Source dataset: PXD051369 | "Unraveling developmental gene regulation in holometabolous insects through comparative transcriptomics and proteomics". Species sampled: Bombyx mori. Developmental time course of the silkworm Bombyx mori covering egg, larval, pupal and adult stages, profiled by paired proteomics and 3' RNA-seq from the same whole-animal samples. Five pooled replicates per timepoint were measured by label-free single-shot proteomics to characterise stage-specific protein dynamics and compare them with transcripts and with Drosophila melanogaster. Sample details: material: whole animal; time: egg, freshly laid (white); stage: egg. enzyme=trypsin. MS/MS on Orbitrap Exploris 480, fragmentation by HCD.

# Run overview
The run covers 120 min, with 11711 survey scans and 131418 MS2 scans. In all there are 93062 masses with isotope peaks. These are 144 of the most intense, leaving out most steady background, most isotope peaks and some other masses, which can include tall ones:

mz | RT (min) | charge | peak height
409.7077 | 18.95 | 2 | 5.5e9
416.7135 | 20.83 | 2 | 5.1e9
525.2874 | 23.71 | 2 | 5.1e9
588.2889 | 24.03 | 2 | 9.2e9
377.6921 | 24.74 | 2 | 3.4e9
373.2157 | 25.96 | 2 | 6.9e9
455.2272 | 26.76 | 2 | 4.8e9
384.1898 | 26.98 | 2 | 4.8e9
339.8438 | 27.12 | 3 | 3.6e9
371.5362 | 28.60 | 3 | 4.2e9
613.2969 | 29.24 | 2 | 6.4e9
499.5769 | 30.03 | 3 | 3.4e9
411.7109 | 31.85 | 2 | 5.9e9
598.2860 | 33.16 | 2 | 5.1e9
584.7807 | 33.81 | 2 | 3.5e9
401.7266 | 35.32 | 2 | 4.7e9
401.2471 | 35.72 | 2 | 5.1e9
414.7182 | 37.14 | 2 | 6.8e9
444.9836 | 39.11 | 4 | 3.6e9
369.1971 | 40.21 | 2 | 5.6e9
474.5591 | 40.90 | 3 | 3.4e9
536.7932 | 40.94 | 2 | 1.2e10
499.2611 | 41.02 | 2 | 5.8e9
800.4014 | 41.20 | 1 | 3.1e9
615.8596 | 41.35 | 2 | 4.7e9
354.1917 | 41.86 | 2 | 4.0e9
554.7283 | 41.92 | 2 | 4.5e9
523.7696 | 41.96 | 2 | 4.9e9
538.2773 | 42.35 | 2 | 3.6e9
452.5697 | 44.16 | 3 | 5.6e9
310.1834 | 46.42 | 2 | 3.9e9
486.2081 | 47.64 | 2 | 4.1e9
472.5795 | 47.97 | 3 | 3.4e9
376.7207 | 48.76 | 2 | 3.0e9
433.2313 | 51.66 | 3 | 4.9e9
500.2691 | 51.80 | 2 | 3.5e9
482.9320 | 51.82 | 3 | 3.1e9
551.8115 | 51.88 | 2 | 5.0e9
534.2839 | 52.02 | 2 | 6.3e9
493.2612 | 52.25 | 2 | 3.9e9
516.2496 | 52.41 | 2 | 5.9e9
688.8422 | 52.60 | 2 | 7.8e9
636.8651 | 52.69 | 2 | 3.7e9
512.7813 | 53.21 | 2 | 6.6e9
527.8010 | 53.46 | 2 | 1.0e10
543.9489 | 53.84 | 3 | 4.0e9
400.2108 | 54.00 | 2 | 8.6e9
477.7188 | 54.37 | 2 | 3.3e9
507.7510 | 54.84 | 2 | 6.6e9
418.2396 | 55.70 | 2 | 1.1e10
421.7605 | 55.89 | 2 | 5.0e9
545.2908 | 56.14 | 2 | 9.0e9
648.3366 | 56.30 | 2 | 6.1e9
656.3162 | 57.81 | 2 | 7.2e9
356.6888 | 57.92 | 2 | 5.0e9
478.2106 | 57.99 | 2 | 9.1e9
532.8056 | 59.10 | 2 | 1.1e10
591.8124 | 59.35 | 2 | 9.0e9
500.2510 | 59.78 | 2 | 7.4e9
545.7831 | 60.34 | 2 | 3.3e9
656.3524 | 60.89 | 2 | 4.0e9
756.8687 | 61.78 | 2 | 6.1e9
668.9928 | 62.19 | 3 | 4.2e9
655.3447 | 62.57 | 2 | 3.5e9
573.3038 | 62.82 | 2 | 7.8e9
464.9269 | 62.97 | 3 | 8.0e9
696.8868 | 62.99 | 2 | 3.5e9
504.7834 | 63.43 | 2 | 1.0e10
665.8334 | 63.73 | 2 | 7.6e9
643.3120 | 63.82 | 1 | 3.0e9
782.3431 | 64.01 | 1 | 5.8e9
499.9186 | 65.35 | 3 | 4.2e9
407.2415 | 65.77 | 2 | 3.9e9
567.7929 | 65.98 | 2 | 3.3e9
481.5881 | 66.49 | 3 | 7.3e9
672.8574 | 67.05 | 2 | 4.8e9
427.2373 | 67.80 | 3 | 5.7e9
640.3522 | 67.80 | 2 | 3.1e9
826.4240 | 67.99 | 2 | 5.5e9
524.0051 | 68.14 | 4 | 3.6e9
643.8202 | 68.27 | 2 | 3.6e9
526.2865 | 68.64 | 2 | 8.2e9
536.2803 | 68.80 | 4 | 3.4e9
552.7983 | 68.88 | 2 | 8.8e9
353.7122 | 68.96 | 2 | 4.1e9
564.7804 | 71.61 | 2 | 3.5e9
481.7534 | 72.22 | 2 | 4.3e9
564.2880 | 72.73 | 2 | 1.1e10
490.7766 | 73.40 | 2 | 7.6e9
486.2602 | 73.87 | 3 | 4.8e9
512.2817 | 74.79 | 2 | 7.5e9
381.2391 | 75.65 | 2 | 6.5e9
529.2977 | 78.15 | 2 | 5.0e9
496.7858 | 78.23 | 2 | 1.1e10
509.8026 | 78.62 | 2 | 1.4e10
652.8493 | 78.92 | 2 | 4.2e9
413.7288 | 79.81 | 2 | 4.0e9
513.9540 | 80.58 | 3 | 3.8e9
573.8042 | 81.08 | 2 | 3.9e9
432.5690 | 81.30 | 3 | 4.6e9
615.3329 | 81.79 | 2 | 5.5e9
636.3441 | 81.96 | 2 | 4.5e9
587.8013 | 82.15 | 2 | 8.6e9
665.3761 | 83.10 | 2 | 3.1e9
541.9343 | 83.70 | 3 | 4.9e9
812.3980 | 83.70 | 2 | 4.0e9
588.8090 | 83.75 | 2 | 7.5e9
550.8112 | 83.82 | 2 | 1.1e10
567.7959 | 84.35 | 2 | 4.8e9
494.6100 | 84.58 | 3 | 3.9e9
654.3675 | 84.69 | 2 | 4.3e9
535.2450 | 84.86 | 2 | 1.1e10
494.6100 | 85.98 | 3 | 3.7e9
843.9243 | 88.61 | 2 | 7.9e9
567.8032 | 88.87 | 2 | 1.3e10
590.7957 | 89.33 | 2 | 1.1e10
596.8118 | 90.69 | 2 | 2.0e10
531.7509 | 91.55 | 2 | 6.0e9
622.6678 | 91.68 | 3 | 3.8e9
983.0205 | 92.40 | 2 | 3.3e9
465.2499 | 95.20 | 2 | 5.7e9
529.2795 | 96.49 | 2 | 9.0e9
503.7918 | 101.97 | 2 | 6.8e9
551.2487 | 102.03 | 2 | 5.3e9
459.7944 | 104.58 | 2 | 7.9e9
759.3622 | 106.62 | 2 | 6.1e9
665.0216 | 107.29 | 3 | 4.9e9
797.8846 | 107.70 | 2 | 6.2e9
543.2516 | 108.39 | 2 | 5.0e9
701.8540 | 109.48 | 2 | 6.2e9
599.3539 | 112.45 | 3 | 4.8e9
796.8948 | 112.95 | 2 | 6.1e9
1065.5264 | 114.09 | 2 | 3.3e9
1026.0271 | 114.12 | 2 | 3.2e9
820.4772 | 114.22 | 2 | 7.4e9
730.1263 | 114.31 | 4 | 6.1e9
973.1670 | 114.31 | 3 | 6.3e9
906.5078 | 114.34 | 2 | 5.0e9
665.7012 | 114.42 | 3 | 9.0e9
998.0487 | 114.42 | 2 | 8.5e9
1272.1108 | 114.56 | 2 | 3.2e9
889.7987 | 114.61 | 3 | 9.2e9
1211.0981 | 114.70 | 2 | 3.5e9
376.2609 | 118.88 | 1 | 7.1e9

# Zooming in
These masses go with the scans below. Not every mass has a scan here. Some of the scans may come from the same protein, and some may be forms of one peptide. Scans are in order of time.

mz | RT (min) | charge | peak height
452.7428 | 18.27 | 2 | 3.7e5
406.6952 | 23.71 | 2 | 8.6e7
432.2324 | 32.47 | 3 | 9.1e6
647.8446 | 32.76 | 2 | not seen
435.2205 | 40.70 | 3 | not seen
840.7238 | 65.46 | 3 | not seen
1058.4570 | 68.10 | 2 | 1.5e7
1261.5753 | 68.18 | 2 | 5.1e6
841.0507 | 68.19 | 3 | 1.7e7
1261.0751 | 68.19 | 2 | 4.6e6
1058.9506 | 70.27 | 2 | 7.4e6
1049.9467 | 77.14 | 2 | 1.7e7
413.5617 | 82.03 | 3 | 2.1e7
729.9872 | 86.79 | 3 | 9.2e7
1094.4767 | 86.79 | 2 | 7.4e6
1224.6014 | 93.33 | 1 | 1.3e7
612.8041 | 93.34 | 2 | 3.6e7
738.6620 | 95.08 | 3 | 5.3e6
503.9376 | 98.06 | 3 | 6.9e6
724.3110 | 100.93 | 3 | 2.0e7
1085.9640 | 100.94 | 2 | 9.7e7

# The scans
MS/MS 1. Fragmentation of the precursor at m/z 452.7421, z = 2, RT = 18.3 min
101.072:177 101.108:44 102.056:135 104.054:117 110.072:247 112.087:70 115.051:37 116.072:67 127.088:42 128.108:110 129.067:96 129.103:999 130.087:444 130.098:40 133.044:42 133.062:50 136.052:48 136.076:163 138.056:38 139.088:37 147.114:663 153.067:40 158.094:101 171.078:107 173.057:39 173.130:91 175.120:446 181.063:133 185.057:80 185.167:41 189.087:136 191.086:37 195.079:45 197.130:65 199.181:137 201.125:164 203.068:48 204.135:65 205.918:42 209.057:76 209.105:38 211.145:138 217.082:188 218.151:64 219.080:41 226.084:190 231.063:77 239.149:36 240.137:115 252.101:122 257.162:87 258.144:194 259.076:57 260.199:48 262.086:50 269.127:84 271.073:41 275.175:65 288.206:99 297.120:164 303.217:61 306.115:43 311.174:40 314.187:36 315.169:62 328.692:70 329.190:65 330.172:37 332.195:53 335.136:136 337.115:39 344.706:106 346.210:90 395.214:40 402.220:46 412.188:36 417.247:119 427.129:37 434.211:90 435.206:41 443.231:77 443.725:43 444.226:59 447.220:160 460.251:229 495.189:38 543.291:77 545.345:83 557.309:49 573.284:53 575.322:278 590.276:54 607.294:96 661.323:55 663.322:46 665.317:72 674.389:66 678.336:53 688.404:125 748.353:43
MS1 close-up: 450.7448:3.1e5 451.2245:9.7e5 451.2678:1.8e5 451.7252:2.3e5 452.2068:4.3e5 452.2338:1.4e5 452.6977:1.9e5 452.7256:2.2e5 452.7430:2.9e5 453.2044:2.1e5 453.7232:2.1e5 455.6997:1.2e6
Best hit: TDIKDQGK
Estimated confidence: almost certain
From: Fibroinase (Q6T9Z7)
Peak assignments: {"147.114": "y1", "204.135": "y2", "332.195": "y3", "447.220": "y4", "575.322": "y5", "688.404": "y6", "344.706": "y6++", "402.220": "y7++", "217.082": "b2", "330.172": "b3", "573.284": "b5", "129.103": "y1-H2O", "130.087": "y1-NH3", "315.169": "y3-NH3", "557.309": "y5-H2O", "189.087": "a2", "444.226": "p-NH3++", "101.072": "imm Q", "101.108": "imm K"}

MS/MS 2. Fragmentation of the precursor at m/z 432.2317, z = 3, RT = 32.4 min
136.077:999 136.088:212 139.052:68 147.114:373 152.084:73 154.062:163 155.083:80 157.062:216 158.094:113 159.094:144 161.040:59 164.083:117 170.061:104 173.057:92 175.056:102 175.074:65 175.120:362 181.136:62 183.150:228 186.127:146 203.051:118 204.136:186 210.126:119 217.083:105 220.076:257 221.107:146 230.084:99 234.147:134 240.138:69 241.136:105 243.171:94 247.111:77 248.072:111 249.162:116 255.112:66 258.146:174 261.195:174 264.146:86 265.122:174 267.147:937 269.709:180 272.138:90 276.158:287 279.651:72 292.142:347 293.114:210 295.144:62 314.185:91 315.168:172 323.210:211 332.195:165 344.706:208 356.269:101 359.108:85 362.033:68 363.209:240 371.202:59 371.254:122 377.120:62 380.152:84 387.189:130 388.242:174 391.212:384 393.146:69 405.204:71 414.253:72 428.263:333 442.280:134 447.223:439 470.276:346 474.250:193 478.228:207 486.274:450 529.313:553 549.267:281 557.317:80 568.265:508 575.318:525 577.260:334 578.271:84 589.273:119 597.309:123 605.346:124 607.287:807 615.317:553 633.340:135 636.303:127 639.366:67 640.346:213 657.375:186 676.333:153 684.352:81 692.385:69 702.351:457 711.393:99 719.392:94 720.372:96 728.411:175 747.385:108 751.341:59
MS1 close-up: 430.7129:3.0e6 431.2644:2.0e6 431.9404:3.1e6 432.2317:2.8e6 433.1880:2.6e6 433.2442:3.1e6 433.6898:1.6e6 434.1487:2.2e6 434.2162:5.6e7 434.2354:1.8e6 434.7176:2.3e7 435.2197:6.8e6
Compared with scan 1, the neutral mass is about 390.20 Da heavier. Shared peaks include that scan's y1, y2, y3, y4, y5 and y6++. Moved by the same mass: scan 1's b2 to 607.287 (b6 here), b3 to 720.372 (b7 here).
Best hit: [+26.0157]-HGAVTDIKDQGK
Estimated confidence: highly likely
From: Fibroinase (Q6T9Z7)
Peak assignments: {"147.114": "y1", "204.136": "y2", "332.195": "y3", "447.223": "y4", "575.318": "y5", "344.706": "y6++", "164.083": "b1", "221.107": "b2", "292.142": "b3", "391.212": "b4", "607.287": "b6", "720.372": "b7", "186.127": "y2-H2O", "314.185": "y3-H2O", "315.168": "y3-NH3", "279.651": "y5-NH3++", "474.250": "b5-H2O", "589.273": "b6-H2O", "295.144": "b6-H2O++", "136.088": "a1", "264.146": "a3", "387.189": "internal AVTD"}

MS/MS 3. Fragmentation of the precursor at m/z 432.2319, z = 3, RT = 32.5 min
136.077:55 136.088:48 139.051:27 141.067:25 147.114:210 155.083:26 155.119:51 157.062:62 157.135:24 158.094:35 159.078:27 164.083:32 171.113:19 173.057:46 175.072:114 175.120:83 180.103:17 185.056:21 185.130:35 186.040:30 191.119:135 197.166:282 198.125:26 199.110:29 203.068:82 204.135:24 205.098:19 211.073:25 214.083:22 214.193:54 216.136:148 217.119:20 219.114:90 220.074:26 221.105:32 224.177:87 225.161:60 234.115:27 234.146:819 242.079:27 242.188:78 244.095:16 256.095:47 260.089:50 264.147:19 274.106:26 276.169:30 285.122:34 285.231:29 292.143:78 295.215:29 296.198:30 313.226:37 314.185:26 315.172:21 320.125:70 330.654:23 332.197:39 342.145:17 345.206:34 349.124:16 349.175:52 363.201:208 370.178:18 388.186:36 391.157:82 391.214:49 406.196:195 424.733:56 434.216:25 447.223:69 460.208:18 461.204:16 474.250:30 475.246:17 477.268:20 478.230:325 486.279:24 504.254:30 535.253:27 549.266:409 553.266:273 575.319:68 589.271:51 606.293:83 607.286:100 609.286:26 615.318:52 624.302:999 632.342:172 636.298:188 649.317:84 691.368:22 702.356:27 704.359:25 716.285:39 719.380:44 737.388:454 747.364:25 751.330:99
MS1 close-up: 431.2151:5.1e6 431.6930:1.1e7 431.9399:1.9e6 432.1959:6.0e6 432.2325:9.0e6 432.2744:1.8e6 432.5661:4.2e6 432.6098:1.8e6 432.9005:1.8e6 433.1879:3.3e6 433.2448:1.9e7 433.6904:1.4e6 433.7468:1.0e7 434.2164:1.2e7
Best hit: [+26.0157]-HGAVTDIKDQGK
Estimated confidence: about even
From: Fibroinase (Q6T9Z7), if the peptide is right
Peak assignments: {"147.114": "y1", "204.135": "y2", "332.197": "y3", "447.223": "y4", "575.319": "y5", "164.083": "b1", "221.105": "b2", "292.143": "b3", "391.214": "b4", "607.286": "b6", "424.733": "b8++", "314.185": "y3-H2O", "315.172": "y3-NH3", "474.250": "b5-H2O", "589.271": "b6-H2O", "702.356": "b7-H2O", "136.088": "a1", "264.147": "a3"}

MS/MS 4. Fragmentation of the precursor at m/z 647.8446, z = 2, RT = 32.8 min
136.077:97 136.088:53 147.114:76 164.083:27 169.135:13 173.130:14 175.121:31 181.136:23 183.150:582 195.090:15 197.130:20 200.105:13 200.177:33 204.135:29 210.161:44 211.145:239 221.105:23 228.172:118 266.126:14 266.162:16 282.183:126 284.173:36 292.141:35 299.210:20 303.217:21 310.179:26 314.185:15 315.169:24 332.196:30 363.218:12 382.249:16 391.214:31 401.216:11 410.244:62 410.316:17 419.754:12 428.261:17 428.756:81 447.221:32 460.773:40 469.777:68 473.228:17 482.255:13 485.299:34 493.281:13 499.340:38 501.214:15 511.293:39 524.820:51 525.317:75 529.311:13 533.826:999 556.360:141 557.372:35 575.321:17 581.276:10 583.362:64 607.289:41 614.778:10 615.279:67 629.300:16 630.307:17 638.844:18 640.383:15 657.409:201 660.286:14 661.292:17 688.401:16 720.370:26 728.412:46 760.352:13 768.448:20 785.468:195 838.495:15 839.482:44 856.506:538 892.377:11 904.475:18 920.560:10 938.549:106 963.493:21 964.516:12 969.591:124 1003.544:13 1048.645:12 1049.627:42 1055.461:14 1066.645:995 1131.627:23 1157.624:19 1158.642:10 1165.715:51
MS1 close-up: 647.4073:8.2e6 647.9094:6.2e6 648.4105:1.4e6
Best hit: [+26.0157]-HGAVTDIKDQGK
Estimated confidence: less likely
From: Fibroinase (Q6T9Z7), if the peptide is right
Peak assignments: {"147.114": "y1", "204.135": "y2", "332.196": "y3", "447.221": "y4", "575.321": "y5", "688.401": "y6", "904.475": "y8", "1003.544": "y9", "164.083": "b1", "221.105": "b2", "292.141": "b3", "391.214": "b4", "607.289": "b6", "720.370": "b7", "963.493": "b9", "482.255": "b9++", "314.185": "y3-H2O", "315.169": "y3-NH3", "493.281": "y9-H2O++", "136.088": "a1", "363.218": "a4", "638.844": "p-H2O++"}

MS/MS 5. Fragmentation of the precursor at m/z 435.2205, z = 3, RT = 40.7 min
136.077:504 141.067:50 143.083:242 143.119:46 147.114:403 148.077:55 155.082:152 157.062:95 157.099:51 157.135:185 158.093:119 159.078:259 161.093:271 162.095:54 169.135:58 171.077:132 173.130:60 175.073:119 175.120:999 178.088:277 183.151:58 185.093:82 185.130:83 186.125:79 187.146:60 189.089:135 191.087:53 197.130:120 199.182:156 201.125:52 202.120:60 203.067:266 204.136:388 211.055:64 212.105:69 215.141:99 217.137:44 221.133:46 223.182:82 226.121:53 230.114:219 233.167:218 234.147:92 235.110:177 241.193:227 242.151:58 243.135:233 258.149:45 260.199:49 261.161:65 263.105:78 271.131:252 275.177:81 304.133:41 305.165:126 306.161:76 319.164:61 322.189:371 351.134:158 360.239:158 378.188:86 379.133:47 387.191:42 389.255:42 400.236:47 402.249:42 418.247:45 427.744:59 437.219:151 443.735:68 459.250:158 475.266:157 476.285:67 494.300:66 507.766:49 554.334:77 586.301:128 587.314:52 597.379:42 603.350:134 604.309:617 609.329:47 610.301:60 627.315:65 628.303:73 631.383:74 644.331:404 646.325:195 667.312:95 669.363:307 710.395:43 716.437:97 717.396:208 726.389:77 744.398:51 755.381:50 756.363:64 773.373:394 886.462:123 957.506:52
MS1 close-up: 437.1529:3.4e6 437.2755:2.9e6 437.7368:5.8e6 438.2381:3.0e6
Best hit: STTGALEGQHFR
Estimated confidence: almost certain
From: Fibroinase (Q6T9Z7)
Peak assignments: {"175.120": "y1", "322.189": "y2", "459.250": "y3", "587.314": "y4", "644.331": "y5", "773.373": "y6", "387.191": "y6++", "886.462": "y7", "443.735": "y7++", "957.506": "y8", "507.766": "y9++", "189.089": "b2", "158.093": "y1-NH3", "305.165": "y2-NH3", "627.315": "y5-NH3", "378.188": "y6-H2O++", "171.077": "b2-H2O", "161.093": "a2", "212.105": "internal TGA-H2O", "230.114": "internal TGA", "242.151": "internal GAL", "162.095": "a2 isotope"}

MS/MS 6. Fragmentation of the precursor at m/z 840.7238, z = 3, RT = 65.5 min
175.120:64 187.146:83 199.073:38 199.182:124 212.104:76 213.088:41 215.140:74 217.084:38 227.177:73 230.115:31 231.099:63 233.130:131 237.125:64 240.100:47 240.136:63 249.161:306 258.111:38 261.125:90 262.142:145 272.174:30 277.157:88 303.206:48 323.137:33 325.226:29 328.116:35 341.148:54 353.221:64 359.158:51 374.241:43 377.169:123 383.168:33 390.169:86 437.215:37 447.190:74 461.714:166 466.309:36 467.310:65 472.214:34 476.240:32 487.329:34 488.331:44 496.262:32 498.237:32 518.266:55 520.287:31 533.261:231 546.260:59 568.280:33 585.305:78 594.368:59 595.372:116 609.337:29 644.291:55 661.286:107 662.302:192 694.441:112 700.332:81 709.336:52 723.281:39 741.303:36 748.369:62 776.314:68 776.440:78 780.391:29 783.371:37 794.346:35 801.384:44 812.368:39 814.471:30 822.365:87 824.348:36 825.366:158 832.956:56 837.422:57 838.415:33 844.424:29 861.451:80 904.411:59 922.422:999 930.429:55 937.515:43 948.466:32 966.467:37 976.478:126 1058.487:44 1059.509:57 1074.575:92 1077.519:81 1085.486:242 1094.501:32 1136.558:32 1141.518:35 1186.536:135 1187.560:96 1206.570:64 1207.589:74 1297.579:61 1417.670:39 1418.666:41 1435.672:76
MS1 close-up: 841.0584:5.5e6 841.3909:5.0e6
Best hit: YIKDNGGIDTEQTYPYEGVDDK
Estimated confidence: almost certain
From: Fibroinase (Q6T9Z7)
Peak assignments: {"262.142": "y2", "377.169": "y3", "476.240": "y4", "533.261": "y5", "662.302": "y6", "825.366": "y7", "922.422": "y8", "461.714": "y8++", "1085.486": "y9", "1186.536": "y10", "277.157": "b2", "520.287": "b4", "748.369": "b7", "861.451": "b8", "976.478": "b9", "1077.519": "b10", "1206.570": "b11", "1435.672": "b13", "359.158": "y3-H2O", "644.291": "y6-H2O", "904.411": "y8-H2O", "1297.579": "y11-NH3", "844.424": "b8-NH3", "1059.509": "b10-H2O", "1417.670": "b13-H2O", "1418.666": "b13-NH3", "709.336": "b13-H2O++", "249.161": "a2", "199.073": "internal DT-H2O", "212.104": "internal QT-H2O", "213.088": "internal TE-H2O", "217.084": "internal DT", "230.115": "internal QT", "231.099": "internal TE", "233.130": "internal YP-CO", "240.100": "internal EQ-H2O", "258.111": "internal EQ", "261.125": "internal YP", "390.169": "internal PYE", "447.190": "internal PYEG", "546.260": "internal PYEGV", "661.286": "internal PYEGVD"}

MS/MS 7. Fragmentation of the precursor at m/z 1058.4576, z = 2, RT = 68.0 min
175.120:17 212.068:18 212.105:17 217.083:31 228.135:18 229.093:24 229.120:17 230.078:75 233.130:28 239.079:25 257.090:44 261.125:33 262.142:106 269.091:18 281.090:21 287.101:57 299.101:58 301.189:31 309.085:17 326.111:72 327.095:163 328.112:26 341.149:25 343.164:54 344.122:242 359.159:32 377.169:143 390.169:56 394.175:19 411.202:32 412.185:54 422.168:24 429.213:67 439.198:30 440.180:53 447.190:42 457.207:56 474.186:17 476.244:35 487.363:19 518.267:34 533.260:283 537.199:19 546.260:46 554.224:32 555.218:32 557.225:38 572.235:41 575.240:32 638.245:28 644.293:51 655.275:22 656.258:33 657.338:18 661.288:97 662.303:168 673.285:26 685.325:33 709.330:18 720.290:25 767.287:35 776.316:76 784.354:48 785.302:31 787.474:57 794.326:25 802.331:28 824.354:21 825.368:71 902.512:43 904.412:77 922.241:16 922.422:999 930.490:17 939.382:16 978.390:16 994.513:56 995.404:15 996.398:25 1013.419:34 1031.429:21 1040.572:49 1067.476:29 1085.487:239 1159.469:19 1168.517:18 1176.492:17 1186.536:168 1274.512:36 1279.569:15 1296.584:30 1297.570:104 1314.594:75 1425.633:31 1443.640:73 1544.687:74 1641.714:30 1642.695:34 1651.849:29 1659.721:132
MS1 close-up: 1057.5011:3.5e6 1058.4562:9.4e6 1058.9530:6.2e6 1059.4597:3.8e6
Compared with scan 6, this peptide measures about 404.25 Da lighter. Shared peaks include that scan's y3, y4, y5, y6, y7, y8, y9 and y10. Shifted by that mass: that scan's b7 to 344.122 (b4 here), b8 to 457.207 (b5 here), b9 to 572.235 (b6 here), b10 to 673.285 (b7 here), b11 to 802.331 (b8 here).
Best hit: DNGGIDTEQTYPYEGVDDK
Estimated confidence: almost certain
From: Fibroinase (Q6T9Z7)
Peak assignments: {"262.142": "y2", "377.169": "y3", "476.244": "y4", "533.260": "y5", "662.303": "y6", "825.368": "y7", "922.422": "y8", "1085.487": "y9", "1186.536": "y10", "1314.594": "y11", "1443.640": "y12", "1544.687": "y13", "1659.721": "y14", "230.078": "b2", "287.101": "b3", "344.122": "b4", "457.207": "b5", "572.235": "b6", "673.285": "b7", "802.331": "b8", "1031.429": "b10", "359.159": "y3-H2O", "644.293": "y6-H2O", "904.412": "y8-H2O", "1067.476": "y9-H2O", "1168.517": "y10-H2O", "1296.584": "y11-H2O", "1297.570": "y11-NH3", "1425.633": "y12-H2O", "1641.714": "y14-H2O", "1642.695": "y14-NH3", "212.068": "b2-H2O", "269.091": "b3-H2O", "326.111": "b4-H2O", "327.095": "b4-NH3", "439.198": "b5-H2O", "440.180": "b5-NH3", "554.224": "b6-H2O", "655.275": "b7-H2O", "656.258": "b7-NH3", "785.302": "b8-NH3", "1013.419": "b10-H2O", "1176.492": "b11-H2O", "429.213": "a5", "217.083": "internal DT", "228.135": "internal GGI", "229.093": "internal NGG", "229.120": "internal ID", "233.130": "internal YP-CO", "261.125": "internal YP", "343.164": "internal GGID", "390.169": "internal PYE", "447.190": "internal PYEG", "474.186": "internal DTEQ", "546.260": "internal PYEGV", "661.288": "internal PYEGVD"}

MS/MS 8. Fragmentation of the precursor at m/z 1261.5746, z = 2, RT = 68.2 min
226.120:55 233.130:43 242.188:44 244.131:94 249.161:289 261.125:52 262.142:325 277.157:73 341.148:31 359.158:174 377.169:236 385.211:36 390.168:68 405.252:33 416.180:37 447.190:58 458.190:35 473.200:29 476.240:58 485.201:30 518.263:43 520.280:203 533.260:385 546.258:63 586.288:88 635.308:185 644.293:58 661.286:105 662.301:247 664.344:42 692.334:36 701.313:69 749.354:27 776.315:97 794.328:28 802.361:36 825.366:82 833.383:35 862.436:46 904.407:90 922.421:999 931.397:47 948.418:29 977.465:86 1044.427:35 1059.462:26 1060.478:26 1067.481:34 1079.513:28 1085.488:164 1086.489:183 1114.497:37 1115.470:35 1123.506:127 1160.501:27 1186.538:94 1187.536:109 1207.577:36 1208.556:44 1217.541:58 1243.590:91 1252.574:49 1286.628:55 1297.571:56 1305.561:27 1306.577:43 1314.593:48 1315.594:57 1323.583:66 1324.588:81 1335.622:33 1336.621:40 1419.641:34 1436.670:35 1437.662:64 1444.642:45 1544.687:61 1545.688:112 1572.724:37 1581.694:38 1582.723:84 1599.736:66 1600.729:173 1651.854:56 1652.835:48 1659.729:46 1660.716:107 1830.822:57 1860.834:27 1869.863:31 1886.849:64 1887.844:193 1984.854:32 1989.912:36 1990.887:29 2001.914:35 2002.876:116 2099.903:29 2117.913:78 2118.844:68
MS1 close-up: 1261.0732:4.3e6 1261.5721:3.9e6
Best hit: YIKDN[+0.9840]GGIDTEQTYPYEGVDDK at M+1
Estimated confidence: highly likely
From: Fibroinase (Q6T9Z7)
Peak assignments: {"262.142": "y2", "377.169": "y3", "476.240": "y4", "533.260": "y5", "662.301": "y6", "825.366": "y7", "922.421": "y8", "1085.488": "y9", "1186.538": "y10", "1314.593": "y11", "1544.687": "y13", "1659.729": "y14", "1886.849": "y17", "277.157": "b2", "405.252": "b3", "520.280": "b4", "635.308": "b5", "692.334": "b6", "749.354": "b7", "862.436": "b8", "977.465": "b9", "1335.622": "b12", "1436.670": "b13", "1599.736": "b14", "244.131": "y2-H2O", "359.158": "y3-H2O", "644.293": "y6-H2O", "904.407": "y8-H2O", "1067.481": "y9-H2O", "1297.571": "y11-NH3", "1984.854": "y18-NH3", "1114.497": "y20-NH3++", "1419.641": "b13-NH3", "249.161": "a2", "1252.574": "p-NH3++", "233.130": "internal YP-CO", "242.188": "internal IK", "261.125": "internal YP", "390.168": "internal PYE", "416.180": "internal KDN[+0.9840]G", "447.190": "internal PYEG", "546.258": "internal PYEGV", "661.286": "internal PYEGVD", "1086.489": "y9 isotope", "1187.536": "y10 isotope", "1315.594": "y11 isotope", "1336.621": "b12 isotope", "1437.662": "b13 isotope", "1545.688": "y13 isotope", "1600.729": "b14 isotope", "1887.844": "y17 isotope"}

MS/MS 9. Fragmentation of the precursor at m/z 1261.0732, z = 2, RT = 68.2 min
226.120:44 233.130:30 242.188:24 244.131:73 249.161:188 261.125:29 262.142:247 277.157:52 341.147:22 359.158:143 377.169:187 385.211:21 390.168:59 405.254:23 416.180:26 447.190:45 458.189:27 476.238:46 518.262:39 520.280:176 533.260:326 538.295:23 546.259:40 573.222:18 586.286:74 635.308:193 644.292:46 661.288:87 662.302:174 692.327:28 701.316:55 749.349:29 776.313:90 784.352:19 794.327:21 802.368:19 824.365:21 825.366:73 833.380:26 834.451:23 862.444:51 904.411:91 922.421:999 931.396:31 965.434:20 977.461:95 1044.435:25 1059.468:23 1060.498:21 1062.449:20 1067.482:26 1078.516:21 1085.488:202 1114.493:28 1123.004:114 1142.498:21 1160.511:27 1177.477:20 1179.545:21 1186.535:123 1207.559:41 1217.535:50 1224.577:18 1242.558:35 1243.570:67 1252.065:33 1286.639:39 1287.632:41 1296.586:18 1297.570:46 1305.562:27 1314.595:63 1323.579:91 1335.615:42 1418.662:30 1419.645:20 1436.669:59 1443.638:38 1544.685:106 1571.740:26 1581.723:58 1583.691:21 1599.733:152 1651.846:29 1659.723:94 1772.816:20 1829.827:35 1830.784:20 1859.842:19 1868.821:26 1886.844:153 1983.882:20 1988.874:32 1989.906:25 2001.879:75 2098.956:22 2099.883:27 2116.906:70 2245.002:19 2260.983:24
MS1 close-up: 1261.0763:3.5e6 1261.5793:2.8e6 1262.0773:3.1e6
Relative to scan 6, this peptide measures about 0.98 Da heavier. Shared peaks include that scan's y3, y4, y5, y6, y7, y8, y9 and y10. Shifted by that mass: scan 6's b7 to 749.349, b8 to 862.444, b9 to 977.461, b10 to 1078.516, b11 to 1207.559.
Best hit: YIKDN[+0.9840]GGIDTEQTYPYEGVDDK
Estimated confidence: almost certain
From: Fibroinase (Q6T9Z7)
Peak assignments: {"262.142": "y2", "377.169": "y3", "476.238": "y4", "533.260": "y5", "662.302": "y6", "825.366": "y7", "922.421": "y8", "1085.488": "y9", "1186.535": "y10", "1314.595": "y11", "1443.638": "y12", "1544.685": "y13", "1659.723": "y14", "1772.816": "y15", "1829.827": "y16", "1886.844": "y17", "2001.879": "y18", "2116.906": "y19", "2245.002": "y20", "1123.004": "y20++", "1179.545": "y21++", "277.157": "b2", "405.254": "b3", "520.280": "b4", "635.308": "b5", "692.327": "b6", "749.349": "b7", "862.444": "b8", "977.461": "b9", "1078.516": "b10", "1207.559": "b11", "1335.615": "b12", "1436.669": "b13", "1599.733": "b14", "1859.842": "b16", "1988.874": "b17", "244.131": "y2-H2O", "359.158": "y3-H2O", "644.292": "y6-H2O", "904.411": "y8-H2O", "1067.482": "y9-H2O", "1296.586": "y11-H2O", "1297.570": "y11-NH3", "1868.821": "y17-H2O", "1983.882": "y18-H2O", "2099.883": "y19-NH3", "1114.493": "y20-NH3++", "1060.498": "b10-H2O", "1418.662": "b13-H2O", "1419.645": "b13-NH3", "1581.723": "b14-H2O", "249.161": "a2", "1571.740": "a14", "1252.065": "p-H2O++", "233.130": "internal YP-CO", "242.188": "internal IK", "261.125": "internal YP", "390.168": "internal PYE", "416.180": "internal KDN[+0.9840]G", "447.190": "internal PYEG", "546.259": "internal PYEGV", "661.288": "internal PYEGVD"}

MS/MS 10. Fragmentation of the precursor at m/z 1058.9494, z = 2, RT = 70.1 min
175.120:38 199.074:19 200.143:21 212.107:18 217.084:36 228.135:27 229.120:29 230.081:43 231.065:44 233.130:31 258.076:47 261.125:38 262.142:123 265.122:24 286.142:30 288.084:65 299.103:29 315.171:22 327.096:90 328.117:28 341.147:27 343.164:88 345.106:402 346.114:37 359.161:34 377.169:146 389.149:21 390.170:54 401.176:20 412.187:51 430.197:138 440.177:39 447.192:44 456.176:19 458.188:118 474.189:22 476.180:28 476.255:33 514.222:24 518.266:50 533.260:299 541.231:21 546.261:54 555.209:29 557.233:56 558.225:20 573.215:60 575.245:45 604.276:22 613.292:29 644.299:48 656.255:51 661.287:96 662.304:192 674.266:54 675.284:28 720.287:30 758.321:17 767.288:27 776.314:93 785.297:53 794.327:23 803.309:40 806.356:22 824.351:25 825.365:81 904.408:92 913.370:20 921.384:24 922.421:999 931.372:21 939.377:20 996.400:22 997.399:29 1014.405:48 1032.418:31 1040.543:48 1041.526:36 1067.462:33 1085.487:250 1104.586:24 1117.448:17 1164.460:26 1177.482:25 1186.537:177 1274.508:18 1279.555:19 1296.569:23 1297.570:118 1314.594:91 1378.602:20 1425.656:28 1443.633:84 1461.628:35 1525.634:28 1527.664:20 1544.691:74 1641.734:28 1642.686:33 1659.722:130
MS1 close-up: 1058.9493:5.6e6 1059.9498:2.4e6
Against scan 7, the neutral mass is about 0.98 Da heavier. The peaks in common include that scan's y7, y8, y9, y10, y11, y12, y13 and y14. Shifted by that mass: scan 7's b2 to 231.065, b3 to 288.084, b4 to 345.106, b5 to 458.188, b6 to 573.215.
Best hit: DN[+0.9840]GGIDTEQTYPYEGVDDK
Estimated confidence: highly likely
From: Fibroinase (Q6T9Z7)
Peak assignments: {"262.142": "y2", "377.169": "y3", "533.260": "y5", "662.304": "y6", "825.365": "y7", "922.421": "y8", "1085.487": "y9", "1186.537": "y10", "1314.594": "y11", "1443.633": "y12", "1544.691": "y13", "1659.722": "y14", "231.065": "b2", "288.084": "b3", "345.106": "b4", "458.188": "b5", "573.215": "b6", "674.266": "b7", "803.309": "b8", "931.372": "b9", "1032.418": "b10", "359.161": "y3-H2O", "644.299": "y6-H2O", "904.408": "y8-H2O", "1296.569": "y11-H2O", "1297.570": "y11-NH3", "1527.664": "y13-NH3", "1642.686": "y14-NH3", "327.096": "b4-H2O", "440.177": "b5-H2O", "555.209": "b6-H2O", "656.255": "b7-H2O", "785.297": "b8-H2O", "913.370": "b9-H2O", "1014.405": "b10-H2O", "1177.482": "b11-H2O", "430.197": "a5", "199.074": "internal DT-H2O", "217.084": "internal DT", "228.135": "internal GGI", "229.120": "internal ID", "230.081": "internal N[+0.9840]GG", "233.130": "internal YP-CO", "261.125": "internal YP", "265.122": "internal TY", "286.142": "internal GID", "343.164": "internal N[+0.9840]GGI", "390.170": "internal PYE", "447.192": "internal PYEG", "474.189": "internal DTEQ", "546.261": "internal PYEGV", "661.287": "internal PYEGVD"}

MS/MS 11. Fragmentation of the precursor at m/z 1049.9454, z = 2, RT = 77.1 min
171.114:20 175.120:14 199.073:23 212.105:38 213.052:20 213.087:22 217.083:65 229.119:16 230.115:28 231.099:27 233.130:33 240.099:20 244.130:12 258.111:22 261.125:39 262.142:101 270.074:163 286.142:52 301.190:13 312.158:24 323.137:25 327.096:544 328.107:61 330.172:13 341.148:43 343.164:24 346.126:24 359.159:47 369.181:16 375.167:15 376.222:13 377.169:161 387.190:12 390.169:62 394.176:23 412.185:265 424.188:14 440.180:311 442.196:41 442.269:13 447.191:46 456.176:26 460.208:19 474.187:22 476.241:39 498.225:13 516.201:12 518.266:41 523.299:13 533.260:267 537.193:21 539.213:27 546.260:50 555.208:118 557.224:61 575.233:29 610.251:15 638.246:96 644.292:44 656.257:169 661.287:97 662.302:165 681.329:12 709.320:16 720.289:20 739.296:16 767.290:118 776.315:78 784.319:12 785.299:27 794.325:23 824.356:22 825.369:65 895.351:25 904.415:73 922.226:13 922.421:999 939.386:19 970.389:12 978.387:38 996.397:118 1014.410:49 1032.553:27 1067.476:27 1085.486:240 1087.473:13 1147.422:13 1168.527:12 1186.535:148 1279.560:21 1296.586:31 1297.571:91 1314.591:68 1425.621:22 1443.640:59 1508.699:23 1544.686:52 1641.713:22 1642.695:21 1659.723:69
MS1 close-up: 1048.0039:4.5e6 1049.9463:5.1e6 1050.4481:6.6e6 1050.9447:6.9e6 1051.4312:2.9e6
Relative to scan 7, this peptide measures about 17.02 Da lighter. The peaks in common include scan 7's y7, y8, y9, y10, y11, y12, y13 and y14. Moved by the same mass: that scan's b2 to 213.052, b3 to 270.074, b4 to 327.096, b5 to 440.180, b6 to 555.208.
Best hit: DN[-17.0265]GGIDTEQTYPYEGVDDK
Estimated confidence: more likely than not
From: Fibroinase (Q6T9Z7), if the peptide is right
Peak assignments: {"262.142": "y2", "377.169": "y3", "476.241": "y4", "533.260": "y5", "662.302": "y6", "825.369": "y7", "922.421": "y8", "1085.486": "y9", "1186.535": "y10", "1314.591": "y11", "1443.640": "y12", "1544.686": "y13", "1659.723": "y14", "213.052": "b2", "270.074": "b3", "327.096": "b4", "440.180": "b5", "555.208": "b6", "656.257": "b7", "785.299": "b8", "1014.410": "b10", "244.130": "y2-H2O", "359.159": "y3-H2O", "644.292": "y6-H2O", "904.415": "y8-H2O", "1067.476": "y9-H2O", "1168.527": "y10-H2O", "1296.586": "y11-H2O", "1297.571": "y11-NH3", "1425.621": "y12-H2O", "1641.713": "y14-H2O", "1642.695": "y14-NH3", "537.193": "b6-H2O", "638.246": "b7-H2O", "767.290": "b8-H2O", "895.351": "b9-H2O", "996.397": "b10-H2O", "412.185": "a5", "171.114": "internal GI", "199.073": "internal DT-H2O", "212.105": "internal QT-H2O", "213.087": "internal TE-H2O", "217.083": "internal DT", "229.119": "internal ID", "230.115": "internal QT", "231.099": "internal TE", "233.130": "internal YP-CO", "240.099": "internal EQ-H2O", "258.111": "internal EQ", "261.125": "internal YP", "286.142": "internal GID", "343.164": "internal GGID", "346.126": "internal DTE", "387.190": "internal GIDT", "390.169": "internal PYE", "424.188": "internal YPY", "447.191": "internal PYEG", "460.208": "internal TEQT", "474.187": "internal DTEQ", "546.260": "internal PYEGV", "661.287": "internal PYEGVD"}

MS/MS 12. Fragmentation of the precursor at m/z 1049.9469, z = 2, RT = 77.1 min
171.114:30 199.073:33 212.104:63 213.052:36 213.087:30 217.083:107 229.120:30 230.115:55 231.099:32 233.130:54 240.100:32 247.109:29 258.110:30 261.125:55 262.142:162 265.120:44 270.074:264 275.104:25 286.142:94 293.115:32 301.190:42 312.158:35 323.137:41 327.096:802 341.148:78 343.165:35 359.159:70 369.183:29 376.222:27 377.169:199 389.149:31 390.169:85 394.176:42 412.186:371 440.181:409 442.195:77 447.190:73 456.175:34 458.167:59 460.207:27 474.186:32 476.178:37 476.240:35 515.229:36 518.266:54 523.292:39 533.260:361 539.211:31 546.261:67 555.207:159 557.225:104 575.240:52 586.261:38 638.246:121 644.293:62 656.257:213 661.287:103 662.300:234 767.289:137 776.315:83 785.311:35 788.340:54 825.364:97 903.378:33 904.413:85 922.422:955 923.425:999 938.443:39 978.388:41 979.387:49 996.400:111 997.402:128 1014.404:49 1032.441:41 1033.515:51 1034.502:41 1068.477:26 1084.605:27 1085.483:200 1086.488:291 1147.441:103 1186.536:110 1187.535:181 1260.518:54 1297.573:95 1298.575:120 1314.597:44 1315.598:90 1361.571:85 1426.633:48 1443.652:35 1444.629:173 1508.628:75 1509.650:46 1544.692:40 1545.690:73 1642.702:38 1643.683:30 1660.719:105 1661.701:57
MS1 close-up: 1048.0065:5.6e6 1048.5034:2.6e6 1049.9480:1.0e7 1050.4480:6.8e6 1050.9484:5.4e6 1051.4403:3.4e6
Relative to scan 7, this peptide measures about 17.02 Da lighter. Shared peaks include that scan's y5, y6, y7, y8, y9, y10, y11 and y13. Shifted by that mass: scan 7's b2 to 213.052, b3 to 270.074, b4 to 327.096, b5 to 440.181, b6 to 555.207.
Best hit: DN[-17.0265]GGIDTEQTYPYEGVDDK
Estimated confidence: more likely than not
From: Fibroinase (Q6T9Z7), if the peptide is right
Peak assignments: {"262.142": "y2", "377.169": "y3", "476.240": "y4", "533.260": "y5", "662.300": "y6", "825.364": "y7", "922.422": "y8", "1085.483": "y9", "1186.536": "y10", "1314.597": "y11", "1544.692": "y13", "213.052": "b2", "270.074": "b3", "327.096": "b4", "440.181": "b5", "555.207": "b6", "656.257": "b7", "1014.404": "b10", "359.159": "y3-H2O", "644.293": "y6-H2O", "904.413": "y8-H2O", "1297.573": "y11-NH3", "1642.702": "y14-NH3", "638.246": "b7-H2O", "767.289": "b8-H2O", "996.400": "b10-H2O", "412.186": "a5", "171.114": "internal GI", "199.073": "internal DT-H2O", "212.104": "internal QT-H2O", "213.087": "internal TE-H2O", "217.083": "internal DT", "229.120": "internal ID", "230.115": "internal QT", "231.099": "internal TE", "233.130": "internal YP-CO", "240.100": "internal EQ-H2O", "247.109": "internal TY-H2O", "258.110": "internal EQ", "261.125": "internal YP", "265.120": "internal TY", "275.104": "internal YE-H2O", "286.142": "internal GID", "293.115": "internal YE", "343.165": "internal GGID", "390.169": "internal PYE", "447.190": "internal PYEG", "460.207": "internal TEQT", "474.186": "internal DTEQ", "546.261": "internal PYEGV", "661.287": "internal PYEGVD", "923.425": "y8 isotope", "997.402": "b10-H2O isotope", "1298.575": "y11-NH3 isotope", "1545.690": "y13 isotope"}

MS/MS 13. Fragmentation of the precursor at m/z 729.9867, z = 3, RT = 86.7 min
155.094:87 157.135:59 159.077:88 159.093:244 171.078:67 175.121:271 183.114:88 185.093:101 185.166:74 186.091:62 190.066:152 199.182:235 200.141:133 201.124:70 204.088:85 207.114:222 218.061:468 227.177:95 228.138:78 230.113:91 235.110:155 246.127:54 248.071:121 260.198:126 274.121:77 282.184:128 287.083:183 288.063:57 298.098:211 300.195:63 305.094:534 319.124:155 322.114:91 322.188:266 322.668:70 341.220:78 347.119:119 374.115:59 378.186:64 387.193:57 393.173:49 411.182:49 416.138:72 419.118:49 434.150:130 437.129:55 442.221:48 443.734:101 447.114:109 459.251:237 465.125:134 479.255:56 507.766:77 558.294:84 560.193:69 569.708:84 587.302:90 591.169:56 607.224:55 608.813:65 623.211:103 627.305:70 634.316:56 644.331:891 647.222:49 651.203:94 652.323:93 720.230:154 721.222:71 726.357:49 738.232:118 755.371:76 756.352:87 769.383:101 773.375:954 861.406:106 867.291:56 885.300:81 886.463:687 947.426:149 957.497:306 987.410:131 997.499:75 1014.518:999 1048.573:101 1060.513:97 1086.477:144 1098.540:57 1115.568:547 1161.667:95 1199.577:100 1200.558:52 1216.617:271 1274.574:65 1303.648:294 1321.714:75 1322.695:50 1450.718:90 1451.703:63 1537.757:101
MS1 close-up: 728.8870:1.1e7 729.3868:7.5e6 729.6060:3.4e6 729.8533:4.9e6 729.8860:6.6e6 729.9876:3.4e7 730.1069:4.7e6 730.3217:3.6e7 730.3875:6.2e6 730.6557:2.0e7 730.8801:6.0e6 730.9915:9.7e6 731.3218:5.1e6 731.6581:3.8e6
Against scan 5, this peptide measures about 884.30 Da heavier. The peaks in common include that scan's y4, y5, y6, y6++, y7, y7++, y8 and y9++.
Best hit: C[+57.0215]GSC[+57.0215]WSFSTTGALEGQHFR
Estimated confidence: almost certain
From: Fibroinase (Q6T9Z7)
Peak assignments: {"175.121": "y1", "322.188": "y2", "459.251": "y3", "587.302": "y4", "644.331": "y5", "322.668": "y5++", "773.375": "y6", "387.193": "y6++", "886.463": "y7", "443.734": "y7++", "957.497": "y8", "479.255": "y8++", "1014.518": "y9", "507.766": "y9++", "1115.568": "y10", "558.294": "y10++", "1216.617": "y11", "608.813": "y11++", "1303.648": "y12", "652.323": "y12++", "1450.718": "y13", "1537.757": "y14", "769.383": "y14++", "218.061": "b2", "305.094": "b3", "465.125": "b4", "651.203": "b5", "738.232": "b6", "885.300": "b7", "442.221": "y3-NH3", "627.305": "y5-NH3", "755.371": "y6-H2O", "756.352": "y6-NH3", "378.186": "y6-H2O++", "997.499": "y9-NH3", "1098.540": "y10-NH3", "1199.577": "y11-NH3", "287.083": "b3-H2O", "447.114": "b4-H2O", "720.230": "b6-H2O", "867.291": "b7-H2O", "190.066": "a2", "437.129": "a4", "623.211": "a5", "159.077": "internal TG", "207.114": "internal SF-CO", "230.113": "internal TGA", "235.110": "internal SF", "246.127": "internal WS-CO", "248.071": "internal SC[+57.0215]", "274.121": "internal WS", "319.124": "internal C[+57.0215]W-CO", "347.119": "internal C[+57.0215]W", "434.150": "internal SC[+57.0215]W", "159.093": "imm W"}
Probably mixed in: HC[+57.0215]ISTC[+57.0215]LDVILK (2+), giving y2 260.198, b2 298.098, b3 411.182, b8 987.410, y9 1048.573, b9 1086.477, y10 1161.667

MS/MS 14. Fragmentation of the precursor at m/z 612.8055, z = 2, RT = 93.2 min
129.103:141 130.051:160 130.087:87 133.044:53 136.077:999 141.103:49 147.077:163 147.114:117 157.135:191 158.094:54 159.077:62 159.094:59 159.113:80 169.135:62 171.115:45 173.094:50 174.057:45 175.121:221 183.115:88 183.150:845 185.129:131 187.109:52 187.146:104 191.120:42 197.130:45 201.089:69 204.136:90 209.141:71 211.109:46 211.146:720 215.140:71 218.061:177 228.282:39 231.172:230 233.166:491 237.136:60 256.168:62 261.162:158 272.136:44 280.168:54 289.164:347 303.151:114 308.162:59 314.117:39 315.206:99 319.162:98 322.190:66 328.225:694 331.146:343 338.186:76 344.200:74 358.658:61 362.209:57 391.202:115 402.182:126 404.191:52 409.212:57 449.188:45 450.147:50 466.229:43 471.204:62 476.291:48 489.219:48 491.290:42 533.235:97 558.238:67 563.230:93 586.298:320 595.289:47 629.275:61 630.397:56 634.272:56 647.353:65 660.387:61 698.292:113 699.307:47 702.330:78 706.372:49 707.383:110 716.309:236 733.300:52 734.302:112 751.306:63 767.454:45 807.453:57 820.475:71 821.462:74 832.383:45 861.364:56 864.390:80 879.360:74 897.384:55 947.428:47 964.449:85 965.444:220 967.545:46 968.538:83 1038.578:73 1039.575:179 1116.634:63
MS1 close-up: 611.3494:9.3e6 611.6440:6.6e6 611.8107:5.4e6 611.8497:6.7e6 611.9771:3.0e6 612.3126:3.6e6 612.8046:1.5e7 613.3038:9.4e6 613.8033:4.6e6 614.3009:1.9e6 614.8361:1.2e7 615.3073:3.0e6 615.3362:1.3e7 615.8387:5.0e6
Best hit: C[+57.0215]GIASSASYPLV
Estimated confidence: highly likely
From: Fibroinase (Q6T9Z7)
Peak assignments: {"231.172": "y2", "328.225": "y3", "491.290": "y4", "218.061": "b2", "331.146": "b3", "402.182": "b4", "489.219": "b5", "897.384": "b9", "471.204": "b5-H2O", "558.238": "b6-H2O", "629.275": "b7-H2O", "716.309": "b8-H2O", "133.044": "a1", "303.151": "a3", "136.077": "imm Y"}

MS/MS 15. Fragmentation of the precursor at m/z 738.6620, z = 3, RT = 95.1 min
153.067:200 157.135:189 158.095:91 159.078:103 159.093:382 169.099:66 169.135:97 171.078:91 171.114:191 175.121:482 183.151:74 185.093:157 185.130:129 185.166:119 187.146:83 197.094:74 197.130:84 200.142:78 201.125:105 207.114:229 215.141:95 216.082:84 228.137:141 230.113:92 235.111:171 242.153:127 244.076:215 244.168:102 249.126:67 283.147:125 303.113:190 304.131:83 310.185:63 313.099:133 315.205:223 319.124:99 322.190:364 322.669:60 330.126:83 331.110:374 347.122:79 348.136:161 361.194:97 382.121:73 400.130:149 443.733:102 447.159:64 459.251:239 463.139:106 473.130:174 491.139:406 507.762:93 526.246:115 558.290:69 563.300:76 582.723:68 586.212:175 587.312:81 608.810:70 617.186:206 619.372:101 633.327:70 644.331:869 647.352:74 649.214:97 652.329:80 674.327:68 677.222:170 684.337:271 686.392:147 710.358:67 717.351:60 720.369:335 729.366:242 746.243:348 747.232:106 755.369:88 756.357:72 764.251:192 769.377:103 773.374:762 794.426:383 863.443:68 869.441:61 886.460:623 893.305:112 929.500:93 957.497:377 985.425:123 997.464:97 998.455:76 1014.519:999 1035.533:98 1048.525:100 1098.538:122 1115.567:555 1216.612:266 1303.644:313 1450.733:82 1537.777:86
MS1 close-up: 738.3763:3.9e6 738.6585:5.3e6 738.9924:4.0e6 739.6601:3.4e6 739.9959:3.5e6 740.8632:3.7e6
Compared with scan 13, this peptide measures about 26.03 Da heavier. Recurring here: that scan's y9++, y10, y10++, y11, y11++, y12, y12++ and y14++. Moved by the same mass: scan 13's b4 to 491.139, b5 to 677.222, b6 to 764.251.
Best hit: [+26.0157]-C[+57.0215]GSC[+57.0215]WSFSTTGALEGQHFR
Estimated confidence: highly likely
From: Fibroinase (Q6T9Z7)
Peak assignments: {"175.121": "y1", "322.190": "y2", "459.251": "y3", "587.312": "y4", "644.331": "y5", "322.669": "y5++", "773.374": "y6", "886.460": "y7", "443.733": "y7++", "957.497": "y8", "1014.519": "y9", "507.762": "y9++", "1115.567": "y10", "558.290": "y10++", "1216.612": "y11", "608.810": "y11++", "1303.644": "y12", "652.329": "y12++", "769.377": "y14++", "244.076": "b2", "331.110": "b3", "491.139": "b4", "677.222": "b5", "764.251": "b6", "158.095": "y1-NH3", "755.369": "y6-H2O", "869.441": "y7-NH3", "1098.538": "y10-NH3", "717.351": "y13-NH3++", "313.099": "b3-H2O", "473.130": "b4-H2O", "746.243": "b6-H2O", "893.305": "b7-H2O", "216.082": "a2", "303.113": "a3", "157.135": "internal AL-CO", "159.078": "internal TG", "185.130": "internal AL", "207.114": "internal SF-CO", "230.113": "internal TGA", "235.111": "internal SF", "242.153": "internal GAL", "319.124": "internal C[+57.0215]W-CO", "347.122": "internal C[+57.0215]W", "159.093": "imm W"}

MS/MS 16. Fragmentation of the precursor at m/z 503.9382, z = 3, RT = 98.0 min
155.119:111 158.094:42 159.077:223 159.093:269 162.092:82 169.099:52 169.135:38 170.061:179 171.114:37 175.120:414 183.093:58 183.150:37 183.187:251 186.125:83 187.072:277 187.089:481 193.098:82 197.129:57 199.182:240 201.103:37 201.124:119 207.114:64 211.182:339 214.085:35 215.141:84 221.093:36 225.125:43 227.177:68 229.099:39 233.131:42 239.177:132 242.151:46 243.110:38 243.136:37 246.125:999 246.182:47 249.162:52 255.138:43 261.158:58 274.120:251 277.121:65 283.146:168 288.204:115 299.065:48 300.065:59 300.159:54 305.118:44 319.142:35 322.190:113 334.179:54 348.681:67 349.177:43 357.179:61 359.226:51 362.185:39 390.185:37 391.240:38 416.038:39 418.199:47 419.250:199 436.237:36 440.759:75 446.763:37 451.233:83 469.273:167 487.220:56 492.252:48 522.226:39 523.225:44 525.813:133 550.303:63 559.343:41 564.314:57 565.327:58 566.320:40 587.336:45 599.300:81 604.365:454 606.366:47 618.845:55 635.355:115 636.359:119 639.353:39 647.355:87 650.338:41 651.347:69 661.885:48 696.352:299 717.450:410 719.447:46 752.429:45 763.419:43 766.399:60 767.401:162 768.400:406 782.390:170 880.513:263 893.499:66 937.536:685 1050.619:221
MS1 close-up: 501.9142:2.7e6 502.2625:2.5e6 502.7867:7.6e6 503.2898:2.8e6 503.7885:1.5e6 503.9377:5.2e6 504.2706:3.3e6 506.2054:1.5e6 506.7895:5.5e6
Best hit: SWGELGYIK[+57.0215]MIR
Estimated confidence: highly likely
From: Fibroinase (Q6T9Z7)
Peak assignments: {"175.120": "y1", "288.204": "y2", "419.250": "y3", "604.365": "y4", "717.450": "y5", "359.226": "y5++", "880.513": "y6", "440.759": "y6++", "937.536": "y7", "469.273": "y7++", "1050.619": "y8", "525.813": "y8++", "618.845": "y10++", "274.120": "b2", "158.094": "y1-NH3", "587.336": "y4-NH3", "246.125": "a2", "159.077": "internal GE-CO", "171.114": "internal LG", "187.072": "internal GE", "193.098": "internal GY-CO", "215.141": "internal EL-CO", "221.093": "internal GY", "225.125": "internal EL-H2O", "243.136": "internal EL", "300.159": "internal GEL", "334.179": "internal LGY", "357.179": "internal GELG", "159.093": "imm W"}

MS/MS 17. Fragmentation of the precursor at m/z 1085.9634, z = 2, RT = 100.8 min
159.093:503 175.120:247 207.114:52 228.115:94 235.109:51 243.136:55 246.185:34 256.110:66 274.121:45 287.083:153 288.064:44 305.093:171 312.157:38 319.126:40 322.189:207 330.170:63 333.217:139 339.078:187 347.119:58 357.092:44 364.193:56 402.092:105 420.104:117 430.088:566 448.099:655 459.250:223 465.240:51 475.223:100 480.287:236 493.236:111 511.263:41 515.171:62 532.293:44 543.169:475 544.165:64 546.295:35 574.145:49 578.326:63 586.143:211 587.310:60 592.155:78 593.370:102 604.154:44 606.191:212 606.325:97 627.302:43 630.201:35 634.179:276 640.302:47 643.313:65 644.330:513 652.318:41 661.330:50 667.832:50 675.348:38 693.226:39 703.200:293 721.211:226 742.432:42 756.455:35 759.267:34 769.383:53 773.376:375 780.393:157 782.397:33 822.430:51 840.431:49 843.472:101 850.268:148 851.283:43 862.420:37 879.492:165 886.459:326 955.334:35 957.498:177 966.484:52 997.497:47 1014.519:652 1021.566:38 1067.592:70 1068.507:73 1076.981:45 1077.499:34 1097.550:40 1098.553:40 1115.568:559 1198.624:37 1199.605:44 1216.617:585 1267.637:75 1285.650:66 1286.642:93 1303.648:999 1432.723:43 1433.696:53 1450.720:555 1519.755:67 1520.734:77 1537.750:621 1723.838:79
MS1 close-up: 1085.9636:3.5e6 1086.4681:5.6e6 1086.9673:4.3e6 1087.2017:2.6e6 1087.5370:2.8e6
Best hit: unassigned

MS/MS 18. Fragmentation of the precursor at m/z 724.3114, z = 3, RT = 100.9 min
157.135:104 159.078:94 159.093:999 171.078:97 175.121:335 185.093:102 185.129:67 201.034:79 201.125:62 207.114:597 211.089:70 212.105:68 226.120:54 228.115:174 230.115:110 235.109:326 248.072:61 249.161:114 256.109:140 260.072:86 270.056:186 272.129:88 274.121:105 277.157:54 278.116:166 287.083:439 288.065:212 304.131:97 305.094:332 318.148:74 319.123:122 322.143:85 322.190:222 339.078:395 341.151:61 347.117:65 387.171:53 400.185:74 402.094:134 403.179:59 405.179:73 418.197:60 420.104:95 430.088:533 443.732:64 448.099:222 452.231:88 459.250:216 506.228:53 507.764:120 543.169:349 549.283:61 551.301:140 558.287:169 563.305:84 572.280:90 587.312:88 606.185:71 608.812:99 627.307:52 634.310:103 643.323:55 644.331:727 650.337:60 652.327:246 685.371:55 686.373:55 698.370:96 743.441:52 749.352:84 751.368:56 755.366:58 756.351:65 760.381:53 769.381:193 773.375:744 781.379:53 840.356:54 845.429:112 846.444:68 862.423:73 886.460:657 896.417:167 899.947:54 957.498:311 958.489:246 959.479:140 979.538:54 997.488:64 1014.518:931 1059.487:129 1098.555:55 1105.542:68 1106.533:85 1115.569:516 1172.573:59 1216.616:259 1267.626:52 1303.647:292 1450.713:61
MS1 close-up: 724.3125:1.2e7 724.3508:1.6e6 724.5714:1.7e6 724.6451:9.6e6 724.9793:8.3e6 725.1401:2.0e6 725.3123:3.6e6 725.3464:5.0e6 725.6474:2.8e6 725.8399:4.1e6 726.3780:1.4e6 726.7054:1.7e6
Relative to scan 13, the neutral mass is about 17.03 Da lighter. Recurring here: that scan's y10, y10++, y11, y11++, y12, y12++, y13 and y14++. Shifted by that mass: scan 13's b2 to 201.034, b3 to 288.065, b4 to 448.099.
Best hit: C[+39.9949]GSC[+57.0215]WSFSTTGALEGQHFR
Estimated confidence: more likely than not
From: Fibroinase (Q6T9Z7), if the peptide is right
Peak assignments: {"175.121": "y1", "322.190": "y2", "459.250": "y3", "587.312": "y4", "644.331": "y5", "773.375": "y6", "886.460": "y7", "443.732": "y7++", "957.498": "y8", "1014.518": "y9", "507.764": "y9++", "1115.569": "y10", "558.287": "y10++", "1216.616": "y11", "608.812": "y11++", "1303.647": "y12", "652.327": "y12++", "1450.713": "y13", "769.381": "y14++", "862.423": "y15++", "201.034": "b2", "288.065": "b3", "448.099": "b4", "627.307": "y5-NH3", "755.366": "y6-H2O", "756.351": "y6-NH3", "997.488": "y9-NH3", "549.283": "y10-H2O++", "643.323": "y12-H2O++", "760.381": "y14-H2O++", "270.056": "b3-H2O", "430.088": "b4-H2O", "260.072": "a3", "420.104": "a4", "157.135": "internal AL-CO", "159.078": "internal TG", "185.129": "internal AL", "207.114": "internal SF-CO", "212.105": "internal TGA-H2O", "230.115": "internal TGA", "235.109": "internal SF", "248.072": "internal SC[+57.0215]", "256.109": "internal WS-H2O", "274.121": "internal WS", "287.083": "internal GSC[+57.0215]-H2O", "304.131": "internal SFS-H2O", "305.094": "internal GSC[+57.0215]", "322.143": "internal SFS", "159.093": "imm W"}

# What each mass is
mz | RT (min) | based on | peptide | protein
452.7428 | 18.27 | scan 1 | TDIKDQGK | Fibroinase (Q6T9Z7)
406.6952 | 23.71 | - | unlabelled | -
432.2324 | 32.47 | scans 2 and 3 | [+26.0157]-HGAVTDIKDQGK | Fibroinase (Q6T9Z7)
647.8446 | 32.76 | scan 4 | [+26.0157]-HGAVTDIKDQGK (only a guess) | Fibroinase (Q6T9Z7), if the peptide is right
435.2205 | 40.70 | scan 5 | STTGALEGQHFR | Fibroinase (Q6T9Z7)
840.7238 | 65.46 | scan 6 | YIKDNGGIDTEQTYPYEGVDDK | Fibroinase (Q6T9Z7)
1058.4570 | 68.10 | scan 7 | DNGGIDTEQTYPYEGVDDK | Fibroinase (Q6T9Z7)
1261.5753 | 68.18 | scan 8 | YIKDN[+0.9840]GGIDTEQTYPYEGVDDK at M+1 | Fibroinase (Q6T9Z7)
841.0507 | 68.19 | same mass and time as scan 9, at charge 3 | YIKDN[+0.9840]GGIDTEQTYPYEGVDDK | Fibroinase (Q6T9Z7)
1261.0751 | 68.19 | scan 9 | YIKDN[+0.9840]GGIDTEQTYPYEGVDDK | Fibroinase (Q6T9Z7)
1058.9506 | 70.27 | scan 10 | DN[+0.9840]GGIDTEQTYPYEGVDDK | Fibroinase (Q6T9Z7)
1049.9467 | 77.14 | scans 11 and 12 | DN[-17.0265]GGIDTEQTYPYEGVDDK (uncertain) | Fibroinase (Q6T9Z7), if the peptide is right
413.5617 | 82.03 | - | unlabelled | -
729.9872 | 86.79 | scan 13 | C[+57.0215]GSC[+57.0215]WSFSTTGALEGQHFR | Fibroinase (Q6T9Z7)
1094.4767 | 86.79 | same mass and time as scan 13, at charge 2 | C[+57.0215]GSC[+57.0215]WSFSTTGALEGQHFR | Fibroinase (Q6T9Z7)
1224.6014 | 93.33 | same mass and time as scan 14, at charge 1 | C[+57.0215]GIASSASYPLV | Fibroinase (Q6T9Z7)
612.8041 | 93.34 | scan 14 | C[+57.0215]GIASSASYPLV | Fibroinase (Q6T9Z7)
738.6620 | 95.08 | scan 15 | [+26.0157]-C[+57.0215]GSC[+57.0215]WSFSTTGALEGQHFR | Fibroinase (Q6T9Z7)
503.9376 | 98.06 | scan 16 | SWGELGYIK[+57.0215]MIR | Fibroinase (Q6T9Z7)
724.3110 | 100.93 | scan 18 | C[+39.9949]GSC[+57.0215]WSFSTTGALEGQHFR (uncertain) | Fibroinase (Q6T9Z7), if the peptide is right
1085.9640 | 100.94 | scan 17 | unlabelled | -

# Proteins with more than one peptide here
- Scans 1, 2, 5, 6, 7, 8, 9, 10, 13, 14, 15 and 16: 8 peptides of Fibroinase (Q6T9Z7). These scans cover residues 133-163, 199-220, 313-324 and 330-341 of its 341 residues. Scans 3, 4, 11, 12 and 18 may belong here too.